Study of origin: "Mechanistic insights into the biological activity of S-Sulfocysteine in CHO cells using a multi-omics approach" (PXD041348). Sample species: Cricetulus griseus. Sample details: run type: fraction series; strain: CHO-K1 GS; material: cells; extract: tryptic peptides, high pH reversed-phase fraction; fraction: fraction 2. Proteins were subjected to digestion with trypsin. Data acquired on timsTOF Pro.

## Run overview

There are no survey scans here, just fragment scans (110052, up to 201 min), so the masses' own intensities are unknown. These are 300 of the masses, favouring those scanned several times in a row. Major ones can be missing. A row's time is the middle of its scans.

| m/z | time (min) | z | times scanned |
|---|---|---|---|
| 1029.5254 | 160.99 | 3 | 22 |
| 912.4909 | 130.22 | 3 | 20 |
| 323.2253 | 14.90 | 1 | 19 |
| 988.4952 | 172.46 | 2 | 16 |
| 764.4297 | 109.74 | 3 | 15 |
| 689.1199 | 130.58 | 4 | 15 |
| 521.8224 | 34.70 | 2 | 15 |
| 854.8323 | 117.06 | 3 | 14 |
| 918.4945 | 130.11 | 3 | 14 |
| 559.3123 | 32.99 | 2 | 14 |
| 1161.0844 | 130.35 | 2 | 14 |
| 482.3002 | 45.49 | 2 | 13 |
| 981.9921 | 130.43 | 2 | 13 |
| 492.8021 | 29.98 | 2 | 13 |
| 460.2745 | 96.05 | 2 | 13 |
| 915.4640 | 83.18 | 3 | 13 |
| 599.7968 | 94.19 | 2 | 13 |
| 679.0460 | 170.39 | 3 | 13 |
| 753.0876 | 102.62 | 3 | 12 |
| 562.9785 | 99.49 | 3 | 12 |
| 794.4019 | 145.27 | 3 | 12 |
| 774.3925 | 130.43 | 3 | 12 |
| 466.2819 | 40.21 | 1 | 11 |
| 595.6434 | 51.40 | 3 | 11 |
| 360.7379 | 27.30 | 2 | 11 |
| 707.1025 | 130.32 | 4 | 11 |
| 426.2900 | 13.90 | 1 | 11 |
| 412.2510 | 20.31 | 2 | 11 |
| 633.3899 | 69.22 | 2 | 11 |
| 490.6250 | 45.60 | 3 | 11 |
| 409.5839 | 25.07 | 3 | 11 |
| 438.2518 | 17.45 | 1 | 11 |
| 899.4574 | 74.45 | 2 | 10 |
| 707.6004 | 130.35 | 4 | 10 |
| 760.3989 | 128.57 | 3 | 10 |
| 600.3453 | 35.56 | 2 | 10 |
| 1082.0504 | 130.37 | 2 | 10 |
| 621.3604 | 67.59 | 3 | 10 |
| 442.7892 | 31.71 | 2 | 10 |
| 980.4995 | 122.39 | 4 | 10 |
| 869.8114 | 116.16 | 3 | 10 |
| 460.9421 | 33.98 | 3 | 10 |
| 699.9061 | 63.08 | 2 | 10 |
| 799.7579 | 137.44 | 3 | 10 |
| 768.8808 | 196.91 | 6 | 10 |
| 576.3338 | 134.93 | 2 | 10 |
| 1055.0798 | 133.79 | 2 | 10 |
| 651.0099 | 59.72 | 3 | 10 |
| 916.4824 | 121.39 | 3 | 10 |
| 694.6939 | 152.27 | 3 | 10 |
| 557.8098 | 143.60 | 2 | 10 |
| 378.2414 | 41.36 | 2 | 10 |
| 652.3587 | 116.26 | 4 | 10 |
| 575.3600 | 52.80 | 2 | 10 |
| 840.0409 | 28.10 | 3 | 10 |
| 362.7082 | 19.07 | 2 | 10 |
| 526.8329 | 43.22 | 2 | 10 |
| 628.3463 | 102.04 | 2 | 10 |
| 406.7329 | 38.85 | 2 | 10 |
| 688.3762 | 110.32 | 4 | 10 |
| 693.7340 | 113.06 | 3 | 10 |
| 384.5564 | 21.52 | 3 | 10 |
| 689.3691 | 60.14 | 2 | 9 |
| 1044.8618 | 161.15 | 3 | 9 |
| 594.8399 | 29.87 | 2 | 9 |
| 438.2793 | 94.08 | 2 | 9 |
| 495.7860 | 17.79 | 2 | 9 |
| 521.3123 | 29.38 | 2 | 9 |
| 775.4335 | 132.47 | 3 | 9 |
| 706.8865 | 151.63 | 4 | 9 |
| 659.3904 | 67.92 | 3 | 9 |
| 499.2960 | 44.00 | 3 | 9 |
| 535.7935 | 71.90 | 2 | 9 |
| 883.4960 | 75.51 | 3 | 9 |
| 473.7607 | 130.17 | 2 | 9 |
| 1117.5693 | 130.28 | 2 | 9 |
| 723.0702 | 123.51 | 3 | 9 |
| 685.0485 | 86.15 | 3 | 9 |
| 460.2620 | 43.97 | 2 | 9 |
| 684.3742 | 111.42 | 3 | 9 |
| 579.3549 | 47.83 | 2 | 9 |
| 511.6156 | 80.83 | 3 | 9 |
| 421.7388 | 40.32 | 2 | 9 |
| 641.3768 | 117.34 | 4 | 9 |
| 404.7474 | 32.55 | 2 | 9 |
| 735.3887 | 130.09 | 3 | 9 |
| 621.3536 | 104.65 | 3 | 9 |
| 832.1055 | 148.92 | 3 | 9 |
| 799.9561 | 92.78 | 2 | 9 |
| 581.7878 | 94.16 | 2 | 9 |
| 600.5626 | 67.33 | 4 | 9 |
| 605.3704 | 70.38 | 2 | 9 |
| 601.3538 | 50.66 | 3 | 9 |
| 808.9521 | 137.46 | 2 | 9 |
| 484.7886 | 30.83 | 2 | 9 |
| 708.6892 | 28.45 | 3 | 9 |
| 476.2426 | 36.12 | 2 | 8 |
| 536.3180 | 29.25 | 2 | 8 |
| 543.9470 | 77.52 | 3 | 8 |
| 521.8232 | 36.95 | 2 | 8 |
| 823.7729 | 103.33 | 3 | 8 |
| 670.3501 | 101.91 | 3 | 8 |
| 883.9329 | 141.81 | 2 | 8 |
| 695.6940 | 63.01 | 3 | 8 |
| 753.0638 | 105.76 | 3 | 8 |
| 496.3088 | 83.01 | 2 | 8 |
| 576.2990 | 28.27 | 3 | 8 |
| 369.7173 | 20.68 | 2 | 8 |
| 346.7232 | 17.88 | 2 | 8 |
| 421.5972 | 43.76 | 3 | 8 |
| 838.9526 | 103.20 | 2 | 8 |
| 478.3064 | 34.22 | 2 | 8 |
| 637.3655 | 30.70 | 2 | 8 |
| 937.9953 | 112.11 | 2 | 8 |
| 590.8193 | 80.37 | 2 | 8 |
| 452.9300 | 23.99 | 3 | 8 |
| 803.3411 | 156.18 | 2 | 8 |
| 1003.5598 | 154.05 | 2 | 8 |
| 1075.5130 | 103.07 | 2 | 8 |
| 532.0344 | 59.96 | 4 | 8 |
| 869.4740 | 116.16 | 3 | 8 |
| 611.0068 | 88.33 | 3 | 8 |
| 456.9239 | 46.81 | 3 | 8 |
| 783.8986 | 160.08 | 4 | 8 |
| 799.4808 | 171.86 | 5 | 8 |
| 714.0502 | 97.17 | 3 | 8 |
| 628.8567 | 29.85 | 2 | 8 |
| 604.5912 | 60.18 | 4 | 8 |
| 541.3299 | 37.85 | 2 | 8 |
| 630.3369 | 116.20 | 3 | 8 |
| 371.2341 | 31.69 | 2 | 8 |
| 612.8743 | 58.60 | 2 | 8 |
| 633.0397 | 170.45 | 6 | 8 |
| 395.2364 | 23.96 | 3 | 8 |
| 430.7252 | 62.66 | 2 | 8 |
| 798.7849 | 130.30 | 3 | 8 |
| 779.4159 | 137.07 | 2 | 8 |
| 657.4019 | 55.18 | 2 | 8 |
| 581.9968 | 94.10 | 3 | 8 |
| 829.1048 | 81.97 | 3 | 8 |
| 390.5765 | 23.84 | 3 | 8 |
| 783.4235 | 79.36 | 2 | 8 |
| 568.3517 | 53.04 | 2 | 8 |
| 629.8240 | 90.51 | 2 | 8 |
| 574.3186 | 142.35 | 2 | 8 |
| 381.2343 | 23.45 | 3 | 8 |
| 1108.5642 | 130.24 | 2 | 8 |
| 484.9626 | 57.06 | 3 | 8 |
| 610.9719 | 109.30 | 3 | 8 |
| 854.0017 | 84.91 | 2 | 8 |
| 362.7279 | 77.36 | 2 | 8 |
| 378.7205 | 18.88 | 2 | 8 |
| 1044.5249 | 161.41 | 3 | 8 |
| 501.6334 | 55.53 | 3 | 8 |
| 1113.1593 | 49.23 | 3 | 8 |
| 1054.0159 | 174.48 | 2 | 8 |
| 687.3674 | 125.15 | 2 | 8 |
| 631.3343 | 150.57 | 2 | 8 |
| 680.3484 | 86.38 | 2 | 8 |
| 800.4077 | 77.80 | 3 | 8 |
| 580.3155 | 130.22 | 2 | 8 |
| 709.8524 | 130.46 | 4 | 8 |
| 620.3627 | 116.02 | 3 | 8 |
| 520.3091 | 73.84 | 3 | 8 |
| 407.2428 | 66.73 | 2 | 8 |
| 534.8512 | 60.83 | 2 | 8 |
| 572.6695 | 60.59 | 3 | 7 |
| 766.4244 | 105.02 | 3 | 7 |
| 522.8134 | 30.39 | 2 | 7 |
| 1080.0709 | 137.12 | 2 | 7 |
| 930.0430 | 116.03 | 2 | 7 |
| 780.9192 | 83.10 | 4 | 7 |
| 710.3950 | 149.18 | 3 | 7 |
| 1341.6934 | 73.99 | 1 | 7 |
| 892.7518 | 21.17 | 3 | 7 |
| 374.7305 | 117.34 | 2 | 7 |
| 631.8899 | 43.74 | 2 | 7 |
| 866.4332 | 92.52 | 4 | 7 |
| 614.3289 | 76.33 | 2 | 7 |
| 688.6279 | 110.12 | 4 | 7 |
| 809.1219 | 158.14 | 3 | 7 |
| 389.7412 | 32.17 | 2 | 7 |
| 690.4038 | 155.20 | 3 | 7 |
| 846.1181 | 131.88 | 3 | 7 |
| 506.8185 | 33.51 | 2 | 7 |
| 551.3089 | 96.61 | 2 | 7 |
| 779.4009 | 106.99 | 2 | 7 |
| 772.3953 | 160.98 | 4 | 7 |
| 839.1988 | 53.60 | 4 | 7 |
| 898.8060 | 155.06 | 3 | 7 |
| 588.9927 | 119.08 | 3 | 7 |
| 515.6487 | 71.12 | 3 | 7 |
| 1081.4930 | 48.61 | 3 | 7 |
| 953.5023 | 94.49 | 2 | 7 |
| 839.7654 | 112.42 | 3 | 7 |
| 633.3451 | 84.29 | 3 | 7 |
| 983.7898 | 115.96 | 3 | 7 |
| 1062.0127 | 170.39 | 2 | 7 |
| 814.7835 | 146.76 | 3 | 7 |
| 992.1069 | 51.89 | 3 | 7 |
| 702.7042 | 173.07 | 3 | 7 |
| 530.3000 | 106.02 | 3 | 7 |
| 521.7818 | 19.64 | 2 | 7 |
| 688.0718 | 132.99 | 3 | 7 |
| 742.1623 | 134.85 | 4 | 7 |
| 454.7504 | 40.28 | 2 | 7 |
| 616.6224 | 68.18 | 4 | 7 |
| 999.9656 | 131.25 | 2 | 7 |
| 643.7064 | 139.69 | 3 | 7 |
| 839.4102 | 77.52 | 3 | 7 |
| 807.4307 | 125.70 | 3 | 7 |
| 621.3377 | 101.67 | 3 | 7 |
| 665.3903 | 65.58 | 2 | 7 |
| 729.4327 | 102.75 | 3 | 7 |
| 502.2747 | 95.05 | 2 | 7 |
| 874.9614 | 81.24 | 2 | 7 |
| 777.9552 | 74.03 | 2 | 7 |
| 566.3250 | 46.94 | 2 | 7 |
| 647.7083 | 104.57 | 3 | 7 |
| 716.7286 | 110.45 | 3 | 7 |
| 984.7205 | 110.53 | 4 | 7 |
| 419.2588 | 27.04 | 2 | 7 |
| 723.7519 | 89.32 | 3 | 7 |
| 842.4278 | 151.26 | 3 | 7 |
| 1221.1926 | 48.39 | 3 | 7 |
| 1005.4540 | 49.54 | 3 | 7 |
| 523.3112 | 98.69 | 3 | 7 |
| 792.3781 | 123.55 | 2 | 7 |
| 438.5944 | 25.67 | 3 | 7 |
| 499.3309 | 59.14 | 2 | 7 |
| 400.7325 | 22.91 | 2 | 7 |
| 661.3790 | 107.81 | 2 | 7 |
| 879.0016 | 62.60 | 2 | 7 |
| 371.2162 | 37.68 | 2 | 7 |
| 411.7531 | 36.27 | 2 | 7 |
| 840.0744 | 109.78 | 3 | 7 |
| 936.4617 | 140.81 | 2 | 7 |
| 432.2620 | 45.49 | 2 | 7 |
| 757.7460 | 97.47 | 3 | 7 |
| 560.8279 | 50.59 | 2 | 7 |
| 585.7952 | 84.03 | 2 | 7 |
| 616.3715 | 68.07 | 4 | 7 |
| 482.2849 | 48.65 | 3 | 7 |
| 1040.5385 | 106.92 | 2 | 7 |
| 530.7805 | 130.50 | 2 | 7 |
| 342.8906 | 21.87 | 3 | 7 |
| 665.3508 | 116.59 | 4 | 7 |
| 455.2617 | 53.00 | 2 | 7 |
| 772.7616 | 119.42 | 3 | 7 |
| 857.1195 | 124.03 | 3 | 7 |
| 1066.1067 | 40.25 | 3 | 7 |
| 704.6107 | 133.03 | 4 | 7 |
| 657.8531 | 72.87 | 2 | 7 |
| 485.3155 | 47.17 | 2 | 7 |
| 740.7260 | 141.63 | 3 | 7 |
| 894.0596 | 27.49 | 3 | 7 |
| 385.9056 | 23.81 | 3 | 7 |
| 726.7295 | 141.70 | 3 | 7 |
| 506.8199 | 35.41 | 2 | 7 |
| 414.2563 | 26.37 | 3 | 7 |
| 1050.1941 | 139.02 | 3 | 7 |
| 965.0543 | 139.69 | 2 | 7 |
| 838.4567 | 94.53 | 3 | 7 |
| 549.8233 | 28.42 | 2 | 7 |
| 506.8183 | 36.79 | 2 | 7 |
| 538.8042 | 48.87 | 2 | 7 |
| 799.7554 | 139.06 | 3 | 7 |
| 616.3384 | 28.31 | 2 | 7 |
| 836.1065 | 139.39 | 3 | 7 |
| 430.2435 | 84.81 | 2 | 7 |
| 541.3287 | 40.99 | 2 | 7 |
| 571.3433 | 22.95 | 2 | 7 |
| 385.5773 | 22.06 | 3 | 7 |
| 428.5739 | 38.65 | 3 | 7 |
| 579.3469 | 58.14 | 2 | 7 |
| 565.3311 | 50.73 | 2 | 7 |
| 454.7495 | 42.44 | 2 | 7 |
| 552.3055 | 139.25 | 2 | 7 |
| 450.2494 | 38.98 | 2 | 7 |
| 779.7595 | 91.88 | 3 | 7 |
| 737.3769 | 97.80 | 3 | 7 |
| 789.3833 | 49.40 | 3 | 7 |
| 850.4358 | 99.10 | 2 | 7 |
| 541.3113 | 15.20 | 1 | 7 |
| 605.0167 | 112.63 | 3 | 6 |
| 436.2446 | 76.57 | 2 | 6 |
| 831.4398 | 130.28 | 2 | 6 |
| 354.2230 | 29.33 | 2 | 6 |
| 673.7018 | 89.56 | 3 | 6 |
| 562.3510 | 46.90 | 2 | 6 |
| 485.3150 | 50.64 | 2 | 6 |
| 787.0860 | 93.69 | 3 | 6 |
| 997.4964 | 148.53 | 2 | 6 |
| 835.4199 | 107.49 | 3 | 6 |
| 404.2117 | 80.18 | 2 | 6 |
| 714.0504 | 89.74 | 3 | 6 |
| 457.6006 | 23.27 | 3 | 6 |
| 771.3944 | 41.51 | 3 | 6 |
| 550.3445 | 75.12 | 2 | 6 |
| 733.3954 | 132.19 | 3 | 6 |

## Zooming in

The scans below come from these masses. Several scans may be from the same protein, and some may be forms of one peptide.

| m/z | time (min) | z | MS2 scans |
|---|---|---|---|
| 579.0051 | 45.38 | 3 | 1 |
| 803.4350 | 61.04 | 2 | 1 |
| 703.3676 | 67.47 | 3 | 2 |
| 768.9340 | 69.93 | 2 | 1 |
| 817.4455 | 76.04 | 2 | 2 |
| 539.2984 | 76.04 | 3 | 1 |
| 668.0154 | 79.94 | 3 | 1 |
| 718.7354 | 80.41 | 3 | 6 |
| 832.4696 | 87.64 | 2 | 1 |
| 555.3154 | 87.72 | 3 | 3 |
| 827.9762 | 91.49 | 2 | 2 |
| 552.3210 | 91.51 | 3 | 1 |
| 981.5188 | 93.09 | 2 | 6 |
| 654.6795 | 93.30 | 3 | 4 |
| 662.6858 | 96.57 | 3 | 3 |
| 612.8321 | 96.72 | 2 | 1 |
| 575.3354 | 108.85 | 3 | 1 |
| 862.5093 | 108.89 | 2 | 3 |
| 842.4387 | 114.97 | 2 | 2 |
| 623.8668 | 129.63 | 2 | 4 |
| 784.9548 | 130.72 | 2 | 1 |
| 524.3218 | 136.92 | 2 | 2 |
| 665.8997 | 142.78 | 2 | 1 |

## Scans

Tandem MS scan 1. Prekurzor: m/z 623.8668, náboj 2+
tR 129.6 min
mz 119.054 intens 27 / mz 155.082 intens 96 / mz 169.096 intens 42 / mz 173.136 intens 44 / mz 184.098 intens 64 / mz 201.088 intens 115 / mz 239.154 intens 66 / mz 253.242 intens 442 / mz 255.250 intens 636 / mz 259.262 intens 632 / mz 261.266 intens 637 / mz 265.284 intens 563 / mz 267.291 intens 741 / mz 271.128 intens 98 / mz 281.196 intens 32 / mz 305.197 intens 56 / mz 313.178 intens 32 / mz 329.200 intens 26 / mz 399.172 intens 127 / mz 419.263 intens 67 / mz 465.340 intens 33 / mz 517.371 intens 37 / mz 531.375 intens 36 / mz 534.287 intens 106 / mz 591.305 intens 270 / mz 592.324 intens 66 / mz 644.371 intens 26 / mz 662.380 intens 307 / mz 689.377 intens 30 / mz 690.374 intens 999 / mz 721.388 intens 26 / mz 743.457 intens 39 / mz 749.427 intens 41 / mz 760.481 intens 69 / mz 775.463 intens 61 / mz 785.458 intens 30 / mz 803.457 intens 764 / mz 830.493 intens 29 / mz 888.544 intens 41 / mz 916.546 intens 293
Rank 1: (tmtpro)-NDGVLLLQA
Estimated confidence: high, 95%
Ion assignments:
y2-NH3	201.088
b1	419.263
b2	534.287
b3	591.305
a4	662.380
b4	690.374
a5	775.463
b5-H2O	785.458
b5	803.457
a6	888.544
b6	916.546

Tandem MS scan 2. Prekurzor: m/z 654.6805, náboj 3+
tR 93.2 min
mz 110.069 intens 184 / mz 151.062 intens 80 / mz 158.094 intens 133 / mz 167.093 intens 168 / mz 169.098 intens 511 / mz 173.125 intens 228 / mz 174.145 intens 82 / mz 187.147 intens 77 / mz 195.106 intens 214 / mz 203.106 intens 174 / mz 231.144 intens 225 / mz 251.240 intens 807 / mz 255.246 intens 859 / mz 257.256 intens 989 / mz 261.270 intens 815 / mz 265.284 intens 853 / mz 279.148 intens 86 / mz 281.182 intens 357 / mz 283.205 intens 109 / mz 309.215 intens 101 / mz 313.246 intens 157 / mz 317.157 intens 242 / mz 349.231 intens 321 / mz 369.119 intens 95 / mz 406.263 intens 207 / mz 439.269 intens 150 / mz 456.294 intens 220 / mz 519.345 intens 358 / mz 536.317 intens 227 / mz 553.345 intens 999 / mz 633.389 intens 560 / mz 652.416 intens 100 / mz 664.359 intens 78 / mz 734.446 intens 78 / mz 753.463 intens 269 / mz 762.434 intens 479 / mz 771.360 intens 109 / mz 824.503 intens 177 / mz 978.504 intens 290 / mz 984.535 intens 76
Rank 1: (tmtpro)-TLNETDC(cam)ATVPPAIR
Estimated confidence: very high, 99%
Ion assignments:
y1-NH3	158.094
b1	406.263
y4-NH3	439.269
y4	456.294
b2	519.345
y5-NH3	536.317
y5	553.345
b3	633.389
y6	652.416
y7	753.463
b4	762.434
y8	824.503
b6	978.504
y9	984.535

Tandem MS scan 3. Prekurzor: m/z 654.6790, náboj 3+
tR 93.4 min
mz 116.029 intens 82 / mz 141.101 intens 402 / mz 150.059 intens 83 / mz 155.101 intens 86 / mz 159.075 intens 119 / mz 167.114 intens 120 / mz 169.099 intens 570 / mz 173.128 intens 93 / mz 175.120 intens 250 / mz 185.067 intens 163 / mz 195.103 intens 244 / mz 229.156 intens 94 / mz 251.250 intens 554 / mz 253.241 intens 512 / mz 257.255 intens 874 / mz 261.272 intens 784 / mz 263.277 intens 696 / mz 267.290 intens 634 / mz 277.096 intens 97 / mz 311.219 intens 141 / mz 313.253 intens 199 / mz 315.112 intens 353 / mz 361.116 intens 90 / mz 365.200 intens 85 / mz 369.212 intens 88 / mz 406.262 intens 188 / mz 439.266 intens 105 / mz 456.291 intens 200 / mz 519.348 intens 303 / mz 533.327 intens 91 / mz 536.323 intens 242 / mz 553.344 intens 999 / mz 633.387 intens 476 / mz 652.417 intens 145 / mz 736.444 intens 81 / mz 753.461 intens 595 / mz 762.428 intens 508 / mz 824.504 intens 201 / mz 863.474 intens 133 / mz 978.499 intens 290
The same precursor as scan 2 and at about the same time. Recurring here: that scan's b3, b4, b6, y4, y5, y6, y7 and y8.
Rank 1: (tmtpro)-TLNETDC(cam)ATVPPAIR
Estimated confidence: very high, 99%
Ion assignments:
y1	175.120
int ATVP	369.212
b1	406.262
y4-NH3	439.266
y4	456.291
b2	519.348
y5-NH3	536.323
y5	553.344
b3	633.387
y6	652.417
y7-NH3	736.444
y7	753.461
b4	762.428
y8	824.504
b5	863.474
b6	978.499

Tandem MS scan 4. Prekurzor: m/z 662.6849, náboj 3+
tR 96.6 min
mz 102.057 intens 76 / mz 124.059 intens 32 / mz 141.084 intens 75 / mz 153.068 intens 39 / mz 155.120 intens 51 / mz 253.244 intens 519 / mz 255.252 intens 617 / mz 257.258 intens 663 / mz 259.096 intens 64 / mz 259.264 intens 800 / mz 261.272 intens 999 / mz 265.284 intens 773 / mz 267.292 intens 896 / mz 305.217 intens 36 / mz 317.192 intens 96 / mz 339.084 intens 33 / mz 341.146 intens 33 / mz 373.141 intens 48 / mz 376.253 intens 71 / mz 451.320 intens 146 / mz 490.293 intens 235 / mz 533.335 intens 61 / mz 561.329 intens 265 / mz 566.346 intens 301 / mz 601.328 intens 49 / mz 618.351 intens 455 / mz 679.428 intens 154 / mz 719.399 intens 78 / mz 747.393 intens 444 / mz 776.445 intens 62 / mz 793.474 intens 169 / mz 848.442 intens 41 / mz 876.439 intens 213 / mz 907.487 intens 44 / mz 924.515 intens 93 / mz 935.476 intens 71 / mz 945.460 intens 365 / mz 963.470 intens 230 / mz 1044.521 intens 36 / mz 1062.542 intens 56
Rank 1: (tmtpro)-ANAGEESVMNLDK(tmtpro)
Estimated confidence: very high, 99%
Ion assignments:
whole tag	305.217
b1	376.253
y1	451.320
b2	490.293
a3	533.335
b3	561.329
y2	566.346
b4-NH3	601.328
b4	618.351
y3	679.428
a5	719.399
b5	747.393
y4-NH3	776.445
y4	793.474
a6	848.442
b6	876.439
y5-NH3	907.487
y5	924.515
a7	935.476
b7-H2O	945.460
b7	963.470
b8-H2O	1044.521
b8	1062.542

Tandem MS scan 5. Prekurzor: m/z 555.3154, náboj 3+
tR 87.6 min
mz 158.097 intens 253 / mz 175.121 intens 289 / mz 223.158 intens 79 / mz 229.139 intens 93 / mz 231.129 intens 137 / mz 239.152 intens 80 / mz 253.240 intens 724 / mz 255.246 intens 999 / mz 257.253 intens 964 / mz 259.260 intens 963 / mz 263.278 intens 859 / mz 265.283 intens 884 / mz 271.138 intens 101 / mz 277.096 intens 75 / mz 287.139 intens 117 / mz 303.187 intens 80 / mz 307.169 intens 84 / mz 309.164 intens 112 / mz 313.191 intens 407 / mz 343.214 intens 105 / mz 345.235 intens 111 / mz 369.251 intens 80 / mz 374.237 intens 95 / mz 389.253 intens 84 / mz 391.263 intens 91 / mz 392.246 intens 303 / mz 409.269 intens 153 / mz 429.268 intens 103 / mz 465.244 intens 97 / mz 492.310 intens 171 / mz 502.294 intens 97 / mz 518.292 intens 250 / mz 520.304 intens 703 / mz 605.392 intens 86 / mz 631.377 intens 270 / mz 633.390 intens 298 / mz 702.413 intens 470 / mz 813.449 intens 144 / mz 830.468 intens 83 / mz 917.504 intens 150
Rank 1: (tmtpro)-SQLNSQALEITR
Estimated confidence: very high, 99%
Ion assignments:
y1	175.121
y3	389.253
b1	392.246
a2	492.310
b2-H2O	502.294
y4	518.292
b2	520.304
a3	605.392
y5	631.377
b3	633.390
y6	702.413
y7-NH3	813.449
y7	830.468
y8	917.504

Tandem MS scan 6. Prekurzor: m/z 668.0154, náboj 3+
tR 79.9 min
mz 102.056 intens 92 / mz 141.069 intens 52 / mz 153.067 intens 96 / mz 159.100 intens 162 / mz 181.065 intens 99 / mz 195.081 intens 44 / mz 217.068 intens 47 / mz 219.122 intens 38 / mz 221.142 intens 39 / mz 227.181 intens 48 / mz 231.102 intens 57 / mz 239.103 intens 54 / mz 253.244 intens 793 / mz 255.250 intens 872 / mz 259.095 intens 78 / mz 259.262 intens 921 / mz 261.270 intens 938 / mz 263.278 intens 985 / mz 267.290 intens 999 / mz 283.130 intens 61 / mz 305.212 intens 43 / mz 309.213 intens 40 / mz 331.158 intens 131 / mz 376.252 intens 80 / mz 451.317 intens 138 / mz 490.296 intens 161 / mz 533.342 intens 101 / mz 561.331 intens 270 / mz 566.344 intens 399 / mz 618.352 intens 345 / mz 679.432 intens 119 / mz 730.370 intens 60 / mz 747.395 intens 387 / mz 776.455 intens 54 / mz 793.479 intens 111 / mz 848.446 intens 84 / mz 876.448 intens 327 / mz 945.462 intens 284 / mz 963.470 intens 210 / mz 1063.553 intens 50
Relative to scan 4, the neutral mass is about 15.99 Da heavier. The peaks in common include scan 4's b4, b5, b6, b7, y1, y2, y3 and y4.
Rank 1: (tmtpro)-ANAGEESVM(ox)NLDK(tmtpro)
Estimated confidence: very high, 99%
Ion assignments:
imm. E	102.056
whole tag	305.212
b1	376.252
y1	451.317
b2	490.296
a3	533.342
b3	561.331
y2	566.344
b4	618.352
y3	679.432
b5-NH3	730.370
b5	747.395
y4-NH3	776.455
y4	793.479
a6	848.446
b6	876.448
b7-H2O	945.462
b7	963.470

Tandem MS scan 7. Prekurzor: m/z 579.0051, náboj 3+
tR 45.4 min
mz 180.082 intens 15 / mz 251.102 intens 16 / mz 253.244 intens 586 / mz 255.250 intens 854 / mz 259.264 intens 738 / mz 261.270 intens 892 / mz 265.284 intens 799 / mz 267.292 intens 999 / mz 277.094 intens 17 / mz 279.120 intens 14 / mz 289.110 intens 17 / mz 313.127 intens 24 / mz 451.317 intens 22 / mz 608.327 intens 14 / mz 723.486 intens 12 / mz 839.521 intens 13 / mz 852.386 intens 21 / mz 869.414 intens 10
Rank 1: (tmtpro)-SSEEDK(tmtpro)K(tmtpro)
Estimated confidence: high, 90%
Ion assignments:
y1	451.317
b3	608.327
b5	852.386

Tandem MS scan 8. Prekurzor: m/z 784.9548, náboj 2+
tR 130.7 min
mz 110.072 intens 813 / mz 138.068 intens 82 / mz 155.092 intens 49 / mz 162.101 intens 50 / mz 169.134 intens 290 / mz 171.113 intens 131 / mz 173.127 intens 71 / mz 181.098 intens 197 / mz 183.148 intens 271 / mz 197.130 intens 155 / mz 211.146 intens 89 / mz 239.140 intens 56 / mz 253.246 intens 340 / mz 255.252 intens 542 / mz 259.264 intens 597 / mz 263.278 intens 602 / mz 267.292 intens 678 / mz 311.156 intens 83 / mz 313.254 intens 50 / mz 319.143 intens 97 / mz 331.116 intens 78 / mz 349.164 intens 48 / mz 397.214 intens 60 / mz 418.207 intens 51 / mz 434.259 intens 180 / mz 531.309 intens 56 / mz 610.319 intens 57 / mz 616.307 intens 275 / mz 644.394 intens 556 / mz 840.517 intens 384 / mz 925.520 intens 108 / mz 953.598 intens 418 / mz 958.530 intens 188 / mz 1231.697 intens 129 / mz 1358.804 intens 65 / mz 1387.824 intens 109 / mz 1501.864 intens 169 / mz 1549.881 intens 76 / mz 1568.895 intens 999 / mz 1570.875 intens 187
Rank 1: (tmtpro)-EPIPVLPTVHY
Estimated confidence: very high, 99%
Ion assignments:
imm. H	110.072
y2	319.143
y3	418.207
b1	434.259
b2	531.309
y5	616.307
b3	644.394
b5	840.517
y8	925.520
b6	953.598
b10	1387.824
p	1568.895

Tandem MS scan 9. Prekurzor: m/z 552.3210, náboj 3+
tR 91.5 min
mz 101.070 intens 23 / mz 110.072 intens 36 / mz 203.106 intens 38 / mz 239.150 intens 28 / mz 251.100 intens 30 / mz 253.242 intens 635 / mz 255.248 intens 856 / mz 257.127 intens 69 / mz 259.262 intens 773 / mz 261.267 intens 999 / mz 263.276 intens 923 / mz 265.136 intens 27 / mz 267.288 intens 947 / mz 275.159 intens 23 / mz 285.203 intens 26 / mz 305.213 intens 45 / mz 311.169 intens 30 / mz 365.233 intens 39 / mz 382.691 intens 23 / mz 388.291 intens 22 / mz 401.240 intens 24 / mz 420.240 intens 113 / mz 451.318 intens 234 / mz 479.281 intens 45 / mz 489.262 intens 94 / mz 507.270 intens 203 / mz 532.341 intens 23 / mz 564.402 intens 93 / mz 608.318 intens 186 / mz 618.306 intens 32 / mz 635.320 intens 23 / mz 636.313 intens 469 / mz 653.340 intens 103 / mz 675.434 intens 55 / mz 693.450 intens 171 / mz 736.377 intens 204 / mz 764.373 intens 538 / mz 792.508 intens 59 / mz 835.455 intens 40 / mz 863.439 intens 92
Rank 1: (tmtpro)-DSEQVVELK(tmtpro)
Estimated confidence: very high, 99%
Ion assignments:
imm. Q	101.070
whole tag	305.213
b1	420.240
y1	451.318
a2	479.281
b2-H2O	489.262
b2	507.270
y2	564.402
a3	608.318
b3-H2O	618.306
b3	636.313
y3-H2O	675.434
y3	693.450
a4	736.377
b4	764.373
y4	792.508
b5	863.439

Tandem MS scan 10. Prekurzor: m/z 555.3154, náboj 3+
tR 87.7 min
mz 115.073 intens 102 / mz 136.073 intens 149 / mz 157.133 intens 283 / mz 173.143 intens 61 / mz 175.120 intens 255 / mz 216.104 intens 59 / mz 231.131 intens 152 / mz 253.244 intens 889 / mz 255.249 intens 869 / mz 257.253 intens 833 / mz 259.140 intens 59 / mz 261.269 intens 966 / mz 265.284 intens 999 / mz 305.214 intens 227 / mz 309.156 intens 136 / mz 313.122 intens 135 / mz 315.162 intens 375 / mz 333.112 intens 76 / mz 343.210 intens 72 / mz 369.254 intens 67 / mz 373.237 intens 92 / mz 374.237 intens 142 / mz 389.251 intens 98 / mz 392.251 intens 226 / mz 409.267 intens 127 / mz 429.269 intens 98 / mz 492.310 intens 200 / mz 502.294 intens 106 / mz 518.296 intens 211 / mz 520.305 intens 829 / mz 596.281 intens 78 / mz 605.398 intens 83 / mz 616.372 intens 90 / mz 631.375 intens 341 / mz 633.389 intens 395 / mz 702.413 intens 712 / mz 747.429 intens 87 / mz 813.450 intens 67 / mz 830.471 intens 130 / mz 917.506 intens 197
The same precursor as scan 5 and at about the same time. The peaks in common include scan 5's b3, y1, y3, y4, y5, y6, y7 and y8.
Rank 1: (tmtpro)-SQLNSQALEITR
Estimated confidence: very high, 99%
Ion assignments:
y1	175.120
y2-NH3	259.140
whole tag	305.214
y3	389.251
b1	392.251
a2	492.310
b2-H2O	502.294
y4	518.296
b2	520.305
a3	605.398
b3-NH3	616.372
y5	631.375
b3	633.389
y6	702.413
b4	747.429
y7-NH3	813.450
y7	830.471
y8	917.506

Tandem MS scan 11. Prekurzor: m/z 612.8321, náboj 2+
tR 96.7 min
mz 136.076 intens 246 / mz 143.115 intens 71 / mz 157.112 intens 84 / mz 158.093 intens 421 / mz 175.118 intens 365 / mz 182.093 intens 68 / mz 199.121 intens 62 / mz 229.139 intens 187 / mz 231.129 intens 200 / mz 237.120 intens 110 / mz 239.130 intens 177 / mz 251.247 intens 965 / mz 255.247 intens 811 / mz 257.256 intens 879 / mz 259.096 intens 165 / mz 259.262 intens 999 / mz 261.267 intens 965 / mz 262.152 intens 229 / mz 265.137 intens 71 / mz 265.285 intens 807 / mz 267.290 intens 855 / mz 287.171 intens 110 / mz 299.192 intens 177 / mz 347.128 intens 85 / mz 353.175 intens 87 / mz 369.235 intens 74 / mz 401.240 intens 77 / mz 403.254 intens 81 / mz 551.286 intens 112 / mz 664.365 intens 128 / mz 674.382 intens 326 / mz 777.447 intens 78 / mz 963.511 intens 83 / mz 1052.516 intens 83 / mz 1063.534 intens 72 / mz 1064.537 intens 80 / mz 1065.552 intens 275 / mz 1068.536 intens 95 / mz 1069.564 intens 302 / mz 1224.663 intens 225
Rank 1: (tmtpro)-MDLLADSR
Estimated confidence: very high, 98%
Ion assignments:
y1-NH3	158.093
y1	175.118
y2	262.152
b2	551.286
b3	664.365
y6	674.382
b4	777.447
b6	963.511
p	1224.663

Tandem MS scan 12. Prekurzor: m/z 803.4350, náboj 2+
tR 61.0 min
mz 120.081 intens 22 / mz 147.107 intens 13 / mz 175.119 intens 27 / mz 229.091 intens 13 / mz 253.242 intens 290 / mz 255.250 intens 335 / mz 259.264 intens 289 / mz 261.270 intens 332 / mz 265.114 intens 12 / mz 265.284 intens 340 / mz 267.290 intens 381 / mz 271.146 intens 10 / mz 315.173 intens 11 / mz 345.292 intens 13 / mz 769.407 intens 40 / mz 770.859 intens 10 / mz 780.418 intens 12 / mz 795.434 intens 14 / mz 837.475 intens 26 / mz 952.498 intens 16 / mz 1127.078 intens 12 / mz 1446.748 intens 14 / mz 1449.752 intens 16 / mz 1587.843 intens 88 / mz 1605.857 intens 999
Rank 1: (tmtpro)-SYVDNNTGK(tmtpro)
Estimated confidence: low, 60%
Alternatives: anything else (low, 40%)
Ion assignments:
b4	769.407
y5	837.475
y6	952.498

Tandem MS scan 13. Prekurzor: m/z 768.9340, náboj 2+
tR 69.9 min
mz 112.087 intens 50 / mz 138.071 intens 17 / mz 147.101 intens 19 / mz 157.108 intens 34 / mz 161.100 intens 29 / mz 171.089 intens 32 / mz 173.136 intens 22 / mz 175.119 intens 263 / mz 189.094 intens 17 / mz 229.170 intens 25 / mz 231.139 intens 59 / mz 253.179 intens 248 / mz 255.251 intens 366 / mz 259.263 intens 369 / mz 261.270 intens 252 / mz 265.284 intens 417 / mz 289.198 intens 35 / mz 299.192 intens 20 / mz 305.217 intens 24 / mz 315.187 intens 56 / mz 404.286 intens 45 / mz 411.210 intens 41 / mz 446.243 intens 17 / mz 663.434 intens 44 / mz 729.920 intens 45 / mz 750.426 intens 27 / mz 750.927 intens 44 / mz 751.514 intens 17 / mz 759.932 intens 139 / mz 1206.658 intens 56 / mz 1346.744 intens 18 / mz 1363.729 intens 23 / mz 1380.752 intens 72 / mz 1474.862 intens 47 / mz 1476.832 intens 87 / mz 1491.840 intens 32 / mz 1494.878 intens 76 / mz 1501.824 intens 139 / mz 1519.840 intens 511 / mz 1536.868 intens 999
Rank 1: (tmtpro)-VASSTLLDDRR
Estimated confidence: high, 90%
Ion assignments:
imm. R-NH3	112.087
y1-H2O	157.108
y1	175.119
whole tag	305.217
b1	404.286
y3	446.243
b5	750.426
p-H2O²⁺	759.932
b9	1206.658
p	1536.868

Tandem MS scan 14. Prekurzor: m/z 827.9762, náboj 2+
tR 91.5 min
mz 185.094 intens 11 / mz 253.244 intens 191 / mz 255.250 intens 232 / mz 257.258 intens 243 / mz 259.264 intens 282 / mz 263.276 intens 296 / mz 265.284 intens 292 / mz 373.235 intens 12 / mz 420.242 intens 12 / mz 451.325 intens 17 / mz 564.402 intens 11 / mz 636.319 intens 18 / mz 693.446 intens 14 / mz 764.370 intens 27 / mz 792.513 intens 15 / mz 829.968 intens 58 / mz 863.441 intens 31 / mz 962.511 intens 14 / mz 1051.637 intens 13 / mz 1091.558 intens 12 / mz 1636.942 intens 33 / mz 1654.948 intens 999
The same neutral mass as scan 9, at another charge and at about the same time. Recurring here: scan 9's b1, b3, b4, b5, y1, y2, y3 and y4.
Rank 1: (tmtpro)-DSEQVVELK(tmtpro)
Estimated confidence: high, 90%
Ion assignments:
b1	420.242
y1	451.325
y2	564.402
b3	636.319
y3	693.446
b4	764.370
y4	792.513
b5	863.441
b6	962.511
b7	1091.558
p	1654.948

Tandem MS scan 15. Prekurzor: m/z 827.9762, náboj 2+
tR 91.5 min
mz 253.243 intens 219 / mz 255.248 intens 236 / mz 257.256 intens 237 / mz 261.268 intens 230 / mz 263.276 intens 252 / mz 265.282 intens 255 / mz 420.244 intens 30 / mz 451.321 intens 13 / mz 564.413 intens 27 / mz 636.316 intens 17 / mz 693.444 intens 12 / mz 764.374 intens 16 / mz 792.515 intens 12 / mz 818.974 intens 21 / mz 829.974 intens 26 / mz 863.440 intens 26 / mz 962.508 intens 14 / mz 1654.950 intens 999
Same precursor as scan 14 and at about the same time. The peaks in common include that scan's b3, b4, b5, b6, y1, y2, y3 and y4.
Rank 1: (tmtpro)-DSEQVVELK(tmtpro)
Estimated confidence: high, 90%
Ion assignments:
b1	420.244
y1	451.321
y2	564.413
b3	636.316
y3	693.444
b4	764.374
y4	792.515
p-H2O²⁺	818.974
b5	863.440
b6	962.508
p	1654.950

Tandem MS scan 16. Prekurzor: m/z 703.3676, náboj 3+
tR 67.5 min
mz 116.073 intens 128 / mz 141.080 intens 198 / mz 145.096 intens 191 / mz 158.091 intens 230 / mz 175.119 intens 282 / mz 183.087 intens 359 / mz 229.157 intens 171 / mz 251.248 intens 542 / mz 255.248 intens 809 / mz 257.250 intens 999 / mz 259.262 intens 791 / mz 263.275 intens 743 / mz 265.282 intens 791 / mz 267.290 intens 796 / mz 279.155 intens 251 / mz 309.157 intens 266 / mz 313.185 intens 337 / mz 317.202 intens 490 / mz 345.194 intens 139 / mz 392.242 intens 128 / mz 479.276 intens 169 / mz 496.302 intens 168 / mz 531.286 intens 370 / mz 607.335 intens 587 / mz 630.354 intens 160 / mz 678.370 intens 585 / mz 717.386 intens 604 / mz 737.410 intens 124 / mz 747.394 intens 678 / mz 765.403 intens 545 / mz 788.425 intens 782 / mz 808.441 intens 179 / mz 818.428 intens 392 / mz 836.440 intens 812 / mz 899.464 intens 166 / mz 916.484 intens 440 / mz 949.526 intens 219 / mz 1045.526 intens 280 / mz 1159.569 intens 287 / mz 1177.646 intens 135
Rank 1: (tmtpro)-SSQASALNEQASVTASPR
Estimated confidence: very high, 99%
Ion assignments:
y1-NH3	158.091
y1	175.119
b1	392.242
b2	479.276
y5	531.286
b3	607.335
y6	630.354
b4	678.370
y7	717.386
a5	737.410
b5-H2O	747.394
b5	765.403
y8	788.425
a6	808.441
b6-H2O	818.428
b6	836.440
y9-NH3	899.464
y9	916.484
b7	949.526
y10	1045.526
y11	1159.569

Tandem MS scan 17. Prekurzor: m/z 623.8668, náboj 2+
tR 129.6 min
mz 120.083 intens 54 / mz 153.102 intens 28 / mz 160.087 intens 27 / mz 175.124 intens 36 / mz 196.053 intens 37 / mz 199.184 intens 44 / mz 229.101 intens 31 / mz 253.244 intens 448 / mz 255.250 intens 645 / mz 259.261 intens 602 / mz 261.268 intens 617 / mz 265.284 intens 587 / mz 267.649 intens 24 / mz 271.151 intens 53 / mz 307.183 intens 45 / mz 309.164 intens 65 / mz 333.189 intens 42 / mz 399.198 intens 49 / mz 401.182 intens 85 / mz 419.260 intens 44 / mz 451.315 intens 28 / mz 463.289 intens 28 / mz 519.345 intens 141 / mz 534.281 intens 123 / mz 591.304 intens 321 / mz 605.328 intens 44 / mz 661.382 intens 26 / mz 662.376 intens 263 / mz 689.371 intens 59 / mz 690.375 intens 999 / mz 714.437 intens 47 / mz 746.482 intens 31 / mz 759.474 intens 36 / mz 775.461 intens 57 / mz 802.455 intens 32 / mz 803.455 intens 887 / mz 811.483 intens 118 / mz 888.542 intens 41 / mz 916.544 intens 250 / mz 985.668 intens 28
Same precursor as scan 1 and at about the same time. The peaks in common include that scan's b1, b2, b3, b4, b5 and b6.
Rank 1: (tmtpro)-NDGVLLLQA
Estimated confidence: high, 95%
Ion assignments:
b1	419.260
b2	534.281
b3	591.304
a4	662.376
b4	690.375
a5	775.461
b5	803.455
a6	888.542
b6	916.544

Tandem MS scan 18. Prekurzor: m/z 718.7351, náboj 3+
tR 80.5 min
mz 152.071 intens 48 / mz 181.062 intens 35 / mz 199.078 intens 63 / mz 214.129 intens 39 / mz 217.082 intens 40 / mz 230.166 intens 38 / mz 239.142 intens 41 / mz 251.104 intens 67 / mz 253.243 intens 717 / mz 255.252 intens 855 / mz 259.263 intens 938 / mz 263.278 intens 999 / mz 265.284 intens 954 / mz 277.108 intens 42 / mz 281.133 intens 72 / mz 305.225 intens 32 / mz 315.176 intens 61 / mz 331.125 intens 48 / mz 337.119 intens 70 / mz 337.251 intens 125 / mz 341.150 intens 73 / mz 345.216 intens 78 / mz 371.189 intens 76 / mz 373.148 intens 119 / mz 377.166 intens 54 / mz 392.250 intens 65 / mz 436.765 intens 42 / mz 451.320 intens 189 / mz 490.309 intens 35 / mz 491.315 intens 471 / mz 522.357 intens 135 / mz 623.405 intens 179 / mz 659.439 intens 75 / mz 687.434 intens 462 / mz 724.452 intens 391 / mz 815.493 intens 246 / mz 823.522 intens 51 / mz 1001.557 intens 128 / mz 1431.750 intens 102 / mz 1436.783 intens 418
Rank 1: (tmtpro)-SVPVQGESENVTTAK(tmtpro)
Estimated confidence: very high, 99%
Ion assignments:
int SEN	331.125
b1	392.250
y1	451.320
b2	491.315
y2	522.357
y3	623.405
a4	659.439
b4	687.434
y4	724.452
b5	815.493
y5	823.522
b7	1001.557

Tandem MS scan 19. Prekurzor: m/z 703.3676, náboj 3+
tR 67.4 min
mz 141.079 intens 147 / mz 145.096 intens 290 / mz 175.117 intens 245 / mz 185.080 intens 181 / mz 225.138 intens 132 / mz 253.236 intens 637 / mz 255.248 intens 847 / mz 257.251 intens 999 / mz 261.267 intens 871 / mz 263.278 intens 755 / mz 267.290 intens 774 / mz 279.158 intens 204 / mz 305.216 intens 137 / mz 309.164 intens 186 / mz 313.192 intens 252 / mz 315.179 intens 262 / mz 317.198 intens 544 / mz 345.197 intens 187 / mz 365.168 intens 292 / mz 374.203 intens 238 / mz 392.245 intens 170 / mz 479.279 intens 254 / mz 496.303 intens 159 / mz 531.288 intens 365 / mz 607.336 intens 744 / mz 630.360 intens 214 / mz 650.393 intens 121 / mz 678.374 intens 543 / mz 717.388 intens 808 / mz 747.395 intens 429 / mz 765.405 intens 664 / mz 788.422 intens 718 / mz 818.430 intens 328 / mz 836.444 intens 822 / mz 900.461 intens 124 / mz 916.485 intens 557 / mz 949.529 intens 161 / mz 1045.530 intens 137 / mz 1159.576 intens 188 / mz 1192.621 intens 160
The same precursor as scan 16 and at about the same time. The peaks in common include scan 16's y1, y5, y6, y7, y8, y9, y10 and y11.
Rank 1: (tmtpro)-SSQASALNEQASVTASPR
Estimated confidence: very high, 99%
Ion assignments:
y1	175.117
whole tag	305.216
b1	392.245
b2	479.279
y5	531.288
b3	607.336
y6	630.360
b4	678.374
y7	717.388
b5-H2O	747.395
b5	765.405
y8	788.422
b6-H2O	818.430
b6	836.444
y9	916.485
b7	949.529
y10	1045.530
y11	1159.576
b9	1192.621

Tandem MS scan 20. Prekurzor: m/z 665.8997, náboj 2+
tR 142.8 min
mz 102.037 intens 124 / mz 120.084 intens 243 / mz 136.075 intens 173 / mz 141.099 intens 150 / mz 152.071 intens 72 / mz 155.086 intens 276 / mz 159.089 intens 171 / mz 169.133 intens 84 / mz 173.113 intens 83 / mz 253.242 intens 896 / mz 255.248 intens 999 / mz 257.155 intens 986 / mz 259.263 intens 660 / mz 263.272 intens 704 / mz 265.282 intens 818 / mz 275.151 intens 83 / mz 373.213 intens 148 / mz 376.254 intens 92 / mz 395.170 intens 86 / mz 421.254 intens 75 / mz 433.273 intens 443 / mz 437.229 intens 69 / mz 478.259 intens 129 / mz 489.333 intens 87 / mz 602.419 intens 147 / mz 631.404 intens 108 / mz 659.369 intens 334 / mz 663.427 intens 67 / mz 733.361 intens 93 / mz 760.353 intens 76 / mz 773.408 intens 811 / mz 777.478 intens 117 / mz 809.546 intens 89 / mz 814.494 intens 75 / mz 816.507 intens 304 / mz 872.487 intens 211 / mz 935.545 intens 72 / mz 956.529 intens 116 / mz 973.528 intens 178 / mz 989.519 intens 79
Rank 1: (tmtpro)-QPENVTLLL
Estimated confidence: high, 95%
Ion assignments:
b1	433.273
b3	659.369
b4	773.408
b5	872.487
b6	973.528

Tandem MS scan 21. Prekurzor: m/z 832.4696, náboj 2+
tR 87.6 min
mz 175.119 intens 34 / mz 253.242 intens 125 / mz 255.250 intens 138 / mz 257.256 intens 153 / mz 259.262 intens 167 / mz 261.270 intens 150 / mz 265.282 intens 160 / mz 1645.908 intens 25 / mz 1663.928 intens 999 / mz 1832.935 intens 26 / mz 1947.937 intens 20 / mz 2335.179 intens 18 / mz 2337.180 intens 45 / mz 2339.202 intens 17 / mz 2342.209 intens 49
Rank 1: (tmtpro)-SQLNSQALEITR
Estimated confidence: low, 60%
Alternatives: anything else (low, 40%)
Ion assignments:
y1	175.119
p	1663.928

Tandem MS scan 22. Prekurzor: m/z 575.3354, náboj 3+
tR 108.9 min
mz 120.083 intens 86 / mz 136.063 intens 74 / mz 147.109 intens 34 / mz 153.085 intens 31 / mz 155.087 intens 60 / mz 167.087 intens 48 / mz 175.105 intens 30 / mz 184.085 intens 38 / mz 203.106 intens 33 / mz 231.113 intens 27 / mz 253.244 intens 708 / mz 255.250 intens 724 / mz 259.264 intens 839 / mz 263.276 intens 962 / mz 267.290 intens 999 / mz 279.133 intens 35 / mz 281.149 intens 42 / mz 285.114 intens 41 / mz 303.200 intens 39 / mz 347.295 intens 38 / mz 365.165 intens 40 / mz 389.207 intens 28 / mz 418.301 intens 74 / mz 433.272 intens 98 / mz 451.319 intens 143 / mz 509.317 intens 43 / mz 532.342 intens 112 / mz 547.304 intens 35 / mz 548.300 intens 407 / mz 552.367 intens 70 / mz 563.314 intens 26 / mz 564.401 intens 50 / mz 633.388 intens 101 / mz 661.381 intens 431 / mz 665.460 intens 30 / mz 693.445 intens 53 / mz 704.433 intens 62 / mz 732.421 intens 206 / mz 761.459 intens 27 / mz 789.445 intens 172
Rank 1: (tmtpro)-QDLQLEELK(tmtpro)
Estimated confidence: high, 90%
Ion assignments:
b1	433.272
y1	451.319
b2	548.300
y2	564.401
a3	633.388
b3	661.381
y3	693.445
b4	789.445

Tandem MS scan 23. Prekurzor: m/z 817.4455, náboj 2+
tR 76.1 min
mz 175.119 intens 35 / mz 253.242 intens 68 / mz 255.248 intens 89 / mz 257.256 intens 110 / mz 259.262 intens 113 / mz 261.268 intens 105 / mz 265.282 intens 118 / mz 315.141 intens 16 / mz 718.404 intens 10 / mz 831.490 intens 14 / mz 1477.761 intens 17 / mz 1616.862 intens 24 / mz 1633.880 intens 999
Rank 1: (tmtpro)-GEGGILINSQGER
Estimated confidence: high, 90%
Ion assignments:
y1	175.119
b5	718.404
b6	831.490
p	1633.880

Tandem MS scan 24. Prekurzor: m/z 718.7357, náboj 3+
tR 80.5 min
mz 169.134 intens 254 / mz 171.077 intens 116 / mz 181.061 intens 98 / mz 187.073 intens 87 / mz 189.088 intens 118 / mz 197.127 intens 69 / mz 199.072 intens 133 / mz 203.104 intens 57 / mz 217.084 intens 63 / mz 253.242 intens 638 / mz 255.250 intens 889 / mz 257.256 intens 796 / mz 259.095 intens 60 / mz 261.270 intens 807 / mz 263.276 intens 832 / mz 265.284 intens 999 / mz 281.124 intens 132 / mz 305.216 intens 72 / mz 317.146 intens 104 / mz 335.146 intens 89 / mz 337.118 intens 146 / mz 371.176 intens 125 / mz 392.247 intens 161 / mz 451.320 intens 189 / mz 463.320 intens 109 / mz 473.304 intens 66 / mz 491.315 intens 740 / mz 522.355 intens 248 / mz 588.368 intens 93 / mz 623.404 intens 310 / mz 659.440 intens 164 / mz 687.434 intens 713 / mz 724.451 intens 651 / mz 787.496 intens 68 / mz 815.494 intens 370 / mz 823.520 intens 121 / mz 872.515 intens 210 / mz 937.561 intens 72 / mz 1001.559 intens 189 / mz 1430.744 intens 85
The same precursor as scan 18 and at about the same time. Recurring here: that scan's b4, b5, b7, y1, y2, y3, y4 and y5.
Rank 1: (tmtpro)-SVPVQGESENVTTAK(tmtpro)
Estimated confidence: very high, 99%
Ion assignments:
whole tag	305.216
b1	392.247
y1	451.320
a2	463.320
b2-H2O	473.304
b2	491.315
y2	522.355
b3	588.368
y3	623.404
a4	659.440
b4	687.434
y4	724.451
a5	787.496
b5	815.494
y5	823.520
b6	872.515
y6	937.561
b7	1001.559
b11	1430.744

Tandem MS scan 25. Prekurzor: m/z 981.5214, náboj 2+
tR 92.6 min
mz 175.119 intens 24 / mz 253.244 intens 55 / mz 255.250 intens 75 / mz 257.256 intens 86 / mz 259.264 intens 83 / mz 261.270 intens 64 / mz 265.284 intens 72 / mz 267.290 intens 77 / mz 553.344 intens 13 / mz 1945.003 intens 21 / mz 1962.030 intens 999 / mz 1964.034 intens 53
Rank 1: (tmtpro)-TLNETDC(cam)ATVPPAIR
Estimated confidence: low, 60%
Alternatives: anything else (low, 40%)
Ion assignments:
y1	175.119
y5	553.344
p	1962.030

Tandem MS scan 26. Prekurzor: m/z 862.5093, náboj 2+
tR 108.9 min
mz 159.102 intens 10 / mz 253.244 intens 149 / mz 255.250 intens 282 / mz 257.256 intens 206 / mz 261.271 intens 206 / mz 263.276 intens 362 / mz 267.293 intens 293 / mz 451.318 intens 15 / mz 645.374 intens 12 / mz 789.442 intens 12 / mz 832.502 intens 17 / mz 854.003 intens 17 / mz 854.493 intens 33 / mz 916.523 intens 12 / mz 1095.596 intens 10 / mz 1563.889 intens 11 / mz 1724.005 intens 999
Rank 1: (tmtpro)-QDLQLEELK(tmtpro)
Estimated confidence: low, 60%
Alternatives: anything else (low, 40%)
Ion assignments:
y1	451.318
b4	789.442
p-NH3²⁺	854.003
p	1724.005

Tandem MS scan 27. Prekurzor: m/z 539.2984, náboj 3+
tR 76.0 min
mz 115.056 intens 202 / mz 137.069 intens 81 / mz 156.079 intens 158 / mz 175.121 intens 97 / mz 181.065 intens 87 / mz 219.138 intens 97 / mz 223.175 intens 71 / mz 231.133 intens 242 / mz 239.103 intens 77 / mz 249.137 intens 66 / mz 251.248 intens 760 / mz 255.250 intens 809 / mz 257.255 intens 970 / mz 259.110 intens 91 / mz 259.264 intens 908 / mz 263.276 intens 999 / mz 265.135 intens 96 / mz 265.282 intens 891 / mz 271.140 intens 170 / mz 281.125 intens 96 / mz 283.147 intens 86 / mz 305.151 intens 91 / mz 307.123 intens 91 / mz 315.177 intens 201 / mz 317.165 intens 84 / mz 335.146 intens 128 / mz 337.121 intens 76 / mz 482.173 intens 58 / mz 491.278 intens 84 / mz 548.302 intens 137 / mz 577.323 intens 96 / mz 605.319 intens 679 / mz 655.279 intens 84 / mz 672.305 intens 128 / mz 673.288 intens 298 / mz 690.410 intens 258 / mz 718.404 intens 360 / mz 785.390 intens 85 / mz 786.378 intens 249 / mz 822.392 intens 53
Rank 1: (tmtpro)-GEGGILINS(-h2o)QGER
Estimated confidence: low, 55%
Alternatives: (tmtpro)-GEGGILINSQGE(-h2o)R (very low, 30%); anything else (very low, 15%)
Same sequence; the site is what is uncertain.
Ion assignments, taking the likeliest candidate:
y1	175.121
b2	491.278
b3	548.302
a4	577.323
b4	605.319
y6-NH3	655.279
y6	672.305
a5	690.410
b5	718.404
y7	785.390

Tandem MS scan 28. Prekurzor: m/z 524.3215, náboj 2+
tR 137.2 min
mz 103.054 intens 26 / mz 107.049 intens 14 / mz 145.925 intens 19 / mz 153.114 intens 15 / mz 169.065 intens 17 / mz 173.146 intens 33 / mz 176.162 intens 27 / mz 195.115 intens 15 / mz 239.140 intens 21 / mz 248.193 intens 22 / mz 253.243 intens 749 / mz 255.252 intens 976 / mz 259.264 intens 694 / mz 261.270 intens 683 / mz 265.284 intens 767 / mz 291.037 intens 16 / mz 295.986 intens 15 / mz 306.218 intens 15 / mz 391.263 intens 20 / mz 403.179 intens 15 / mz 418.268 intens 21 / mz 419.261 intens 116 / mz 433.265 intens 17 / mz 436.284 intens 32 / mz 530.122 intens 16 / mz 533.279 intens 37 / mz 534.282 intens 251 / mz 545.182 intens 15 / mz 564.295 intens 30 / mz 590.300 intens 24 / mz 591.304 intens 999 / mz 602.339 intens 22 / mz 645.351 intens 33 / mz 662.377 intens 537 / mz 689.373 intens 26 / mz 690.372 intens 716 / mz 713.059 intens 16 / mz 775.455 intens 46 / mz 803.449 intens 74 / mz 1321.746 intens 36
Against scan 1, this peptide measures about 199.09 Da lighter. Recurring here: that scan's b2, b3, b4 and b5.
Rank 1: (tmtpro)-NDGVLLL
Estimated confidence: high, 90%
Ion assignments:
a1	391.263
b2	534.282
b3	591.304
a4	662.377
b4	690.372
b5	803.449

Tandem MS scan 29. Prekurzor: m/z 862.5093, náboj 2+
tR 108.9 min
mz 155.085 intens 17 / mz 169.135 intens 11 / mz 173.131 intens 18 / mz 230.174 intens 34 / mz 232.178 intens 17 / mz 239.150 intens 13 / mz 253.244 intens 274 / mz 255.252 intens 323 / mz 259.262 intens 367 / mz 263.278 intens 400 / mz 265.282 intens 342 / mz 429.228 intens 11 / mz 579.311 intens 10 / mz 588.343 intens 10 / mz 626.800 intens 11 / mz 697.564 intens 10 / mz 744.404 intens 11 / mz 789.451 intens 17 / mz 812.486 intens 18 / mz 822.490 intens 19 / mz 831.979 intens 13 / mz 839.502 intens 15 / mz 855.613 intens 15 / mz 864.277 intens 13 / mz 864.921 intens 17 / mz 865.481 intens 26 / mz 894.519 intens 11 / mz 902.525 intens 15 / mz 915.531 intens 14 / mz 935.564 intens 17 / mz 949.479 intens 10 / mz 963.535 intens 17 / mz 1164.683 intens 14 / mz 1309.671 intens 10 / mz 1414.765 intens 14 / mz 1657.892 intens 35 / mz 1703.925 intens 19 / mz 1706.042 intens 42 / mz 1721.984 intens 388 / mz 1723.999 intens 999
Rank 1: no reliable match

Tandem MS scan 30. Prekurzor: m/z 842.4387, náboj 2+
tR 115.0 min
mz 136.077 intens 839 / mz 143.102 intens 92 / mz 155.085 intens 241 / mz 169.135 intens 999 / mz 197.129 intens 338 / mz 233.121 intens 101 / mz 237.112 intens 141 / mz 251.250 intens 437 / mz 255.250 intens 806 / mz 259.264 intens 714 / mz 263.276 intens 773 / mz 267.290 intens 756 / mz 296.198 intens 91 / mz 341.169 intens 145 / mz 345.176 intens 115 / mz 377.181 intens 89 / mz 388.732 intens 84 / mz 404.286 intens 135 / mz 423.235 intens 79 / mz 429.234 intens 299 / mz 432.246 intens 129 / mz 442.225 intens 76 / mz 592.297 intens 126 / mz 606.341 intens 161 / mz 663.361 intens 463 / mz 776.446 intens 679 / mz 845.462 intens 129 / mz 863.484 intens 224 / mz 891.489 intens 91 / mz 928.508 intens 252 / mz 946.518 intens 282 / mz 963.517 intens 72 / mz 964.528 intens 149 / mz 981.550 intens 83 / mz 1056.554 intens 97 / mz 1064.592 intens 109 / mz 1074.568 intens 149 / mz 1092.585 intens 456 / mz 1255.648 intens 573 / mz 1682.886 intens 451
Rank 1: (tmtpro)-VSDGISTQYPVVD
Estimated confidence: very high, 99%
Ion assignments:
imm. Y	136.077
int PVV	296.198
b1	404.286
y4	429.234
y5	592.297
b3	606.341
b4	663.361
b5	776.446
b6-H2O	845.462
b6	863.484
b7-H2O	946.518
b7	964.528
a8	1064.592
b8-H2O	1074.568
b8	1092.585
b9	1255.648

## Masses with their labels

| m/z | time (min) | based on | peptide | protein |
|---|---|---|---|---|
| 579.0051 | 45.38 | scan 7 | (tmtpro)-SSEEDK(tmtpro)K(tmtpro) | Uso1 |
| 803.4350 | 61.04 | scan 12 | (tmtpro)-SYVDNNTGK(tmtpro) (uncertain) | Sdha, if the peptide is right |
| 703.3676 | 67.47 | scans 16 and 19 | (tmtpro)-SSQASALNEQASVTASPR | Uso1 |
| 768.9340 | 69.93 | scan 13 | (tmtpro)-VASSTLLDDRR | Uso1 |
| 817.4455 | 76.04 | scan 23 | (tmtpro)-GEGGILINSQGER | Sdha |
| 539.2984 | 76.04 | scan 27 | (tmtpro)-GEGGILINS(-h2o)QGER (site uncertain) | Sdha |
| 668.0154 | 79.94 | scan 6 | (tmtpro)-ANAGEESVM(ox)NLDK(tmtpro) | Sdha |
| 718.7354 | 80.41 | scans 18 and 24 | (tmtpro)-SVPVQGESENVTTAK(tmtpro) | Uso1 |
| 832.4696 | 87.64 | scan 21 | (tmtpro)-SQLNSQALEITR (uncertain) | Uso1, if the peptide is right |
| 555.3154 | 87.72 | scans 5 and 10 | (tmtpro)-SQLNSQALEITR | Uso1 |
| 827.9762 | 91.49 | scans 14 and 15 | (tmtpro)-DSEQVVELK(tmtpro) | Uso1 |
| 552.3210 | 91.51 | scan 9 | (tmtpro)-DSEQVVELK(tmtpro) | Uso1 |
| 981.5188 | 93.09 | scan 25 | (tmtpro)-TLNETDC(cam)ATVPPAIR (uncertain) | Sdha, if the peptide is right |
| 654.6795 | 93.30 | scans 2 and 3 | (tmtpro)-TLNETDC(cam)ATVPPAIR | Sdha |
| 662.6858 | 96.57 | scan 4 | (tmtpro)-ANAGEESVMNLDK(tmtpro) | Sdha |
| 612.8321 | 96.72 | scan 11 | (tmtpro)-MDLLADSR | Uso1 |
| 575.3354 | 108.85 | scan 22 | (tmtpro)-QDLQLEELK(tmtpro) | Uso1 |
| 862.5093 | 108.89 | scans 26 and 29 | (tmtpro)-QDLQLEELK(tmtpro) (uncertain) | Uso1, if the peptide is right |
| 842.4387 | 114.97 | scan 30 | (tmtpro)-VSDGISTQYPVVD | Sdha |
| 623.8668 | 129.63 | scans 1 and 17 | (tmtpro)-NDGVLLLQA | Uso1 |
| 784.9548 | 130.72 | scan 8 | (tmtpro)-EPIPVLPTVHY | Sdha |
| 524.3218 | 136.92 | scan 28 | (tmtpro)-NDGVLLL | Uso1 |
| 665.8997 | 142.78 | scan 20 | (tmtpro)-QPENVTLLL | Uso1 |

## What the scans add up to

- Scans 1, 5, 7, 9, 10, 11, 13, 14, 15, 16, 17, 18, 19, 20, 22, 24 and 28: 11 peptides of General vesicular transport factor p115 (Uso1, A0A9J7F096). These scans cover residues 30-40, 120-128, 172-179, 184-192, 638-644, 669-677, 772-798, 806-817 and 835-849 of its 966 residues. Scans 21 and 26 may belong here too.
- Scans 2, 3, 4, 6, 8, 23, 27 and 30: 5 peptides of Succinate dehydrogenase [ubiquinone] flavoprotein subunit, mitochondrial (Sdha, A0A3L7I877). These scans cover residues 47-59, 313-325, 398-408, 486-498 and 648-662 of its 664 residues. Scans 12 and 25 may belong here too.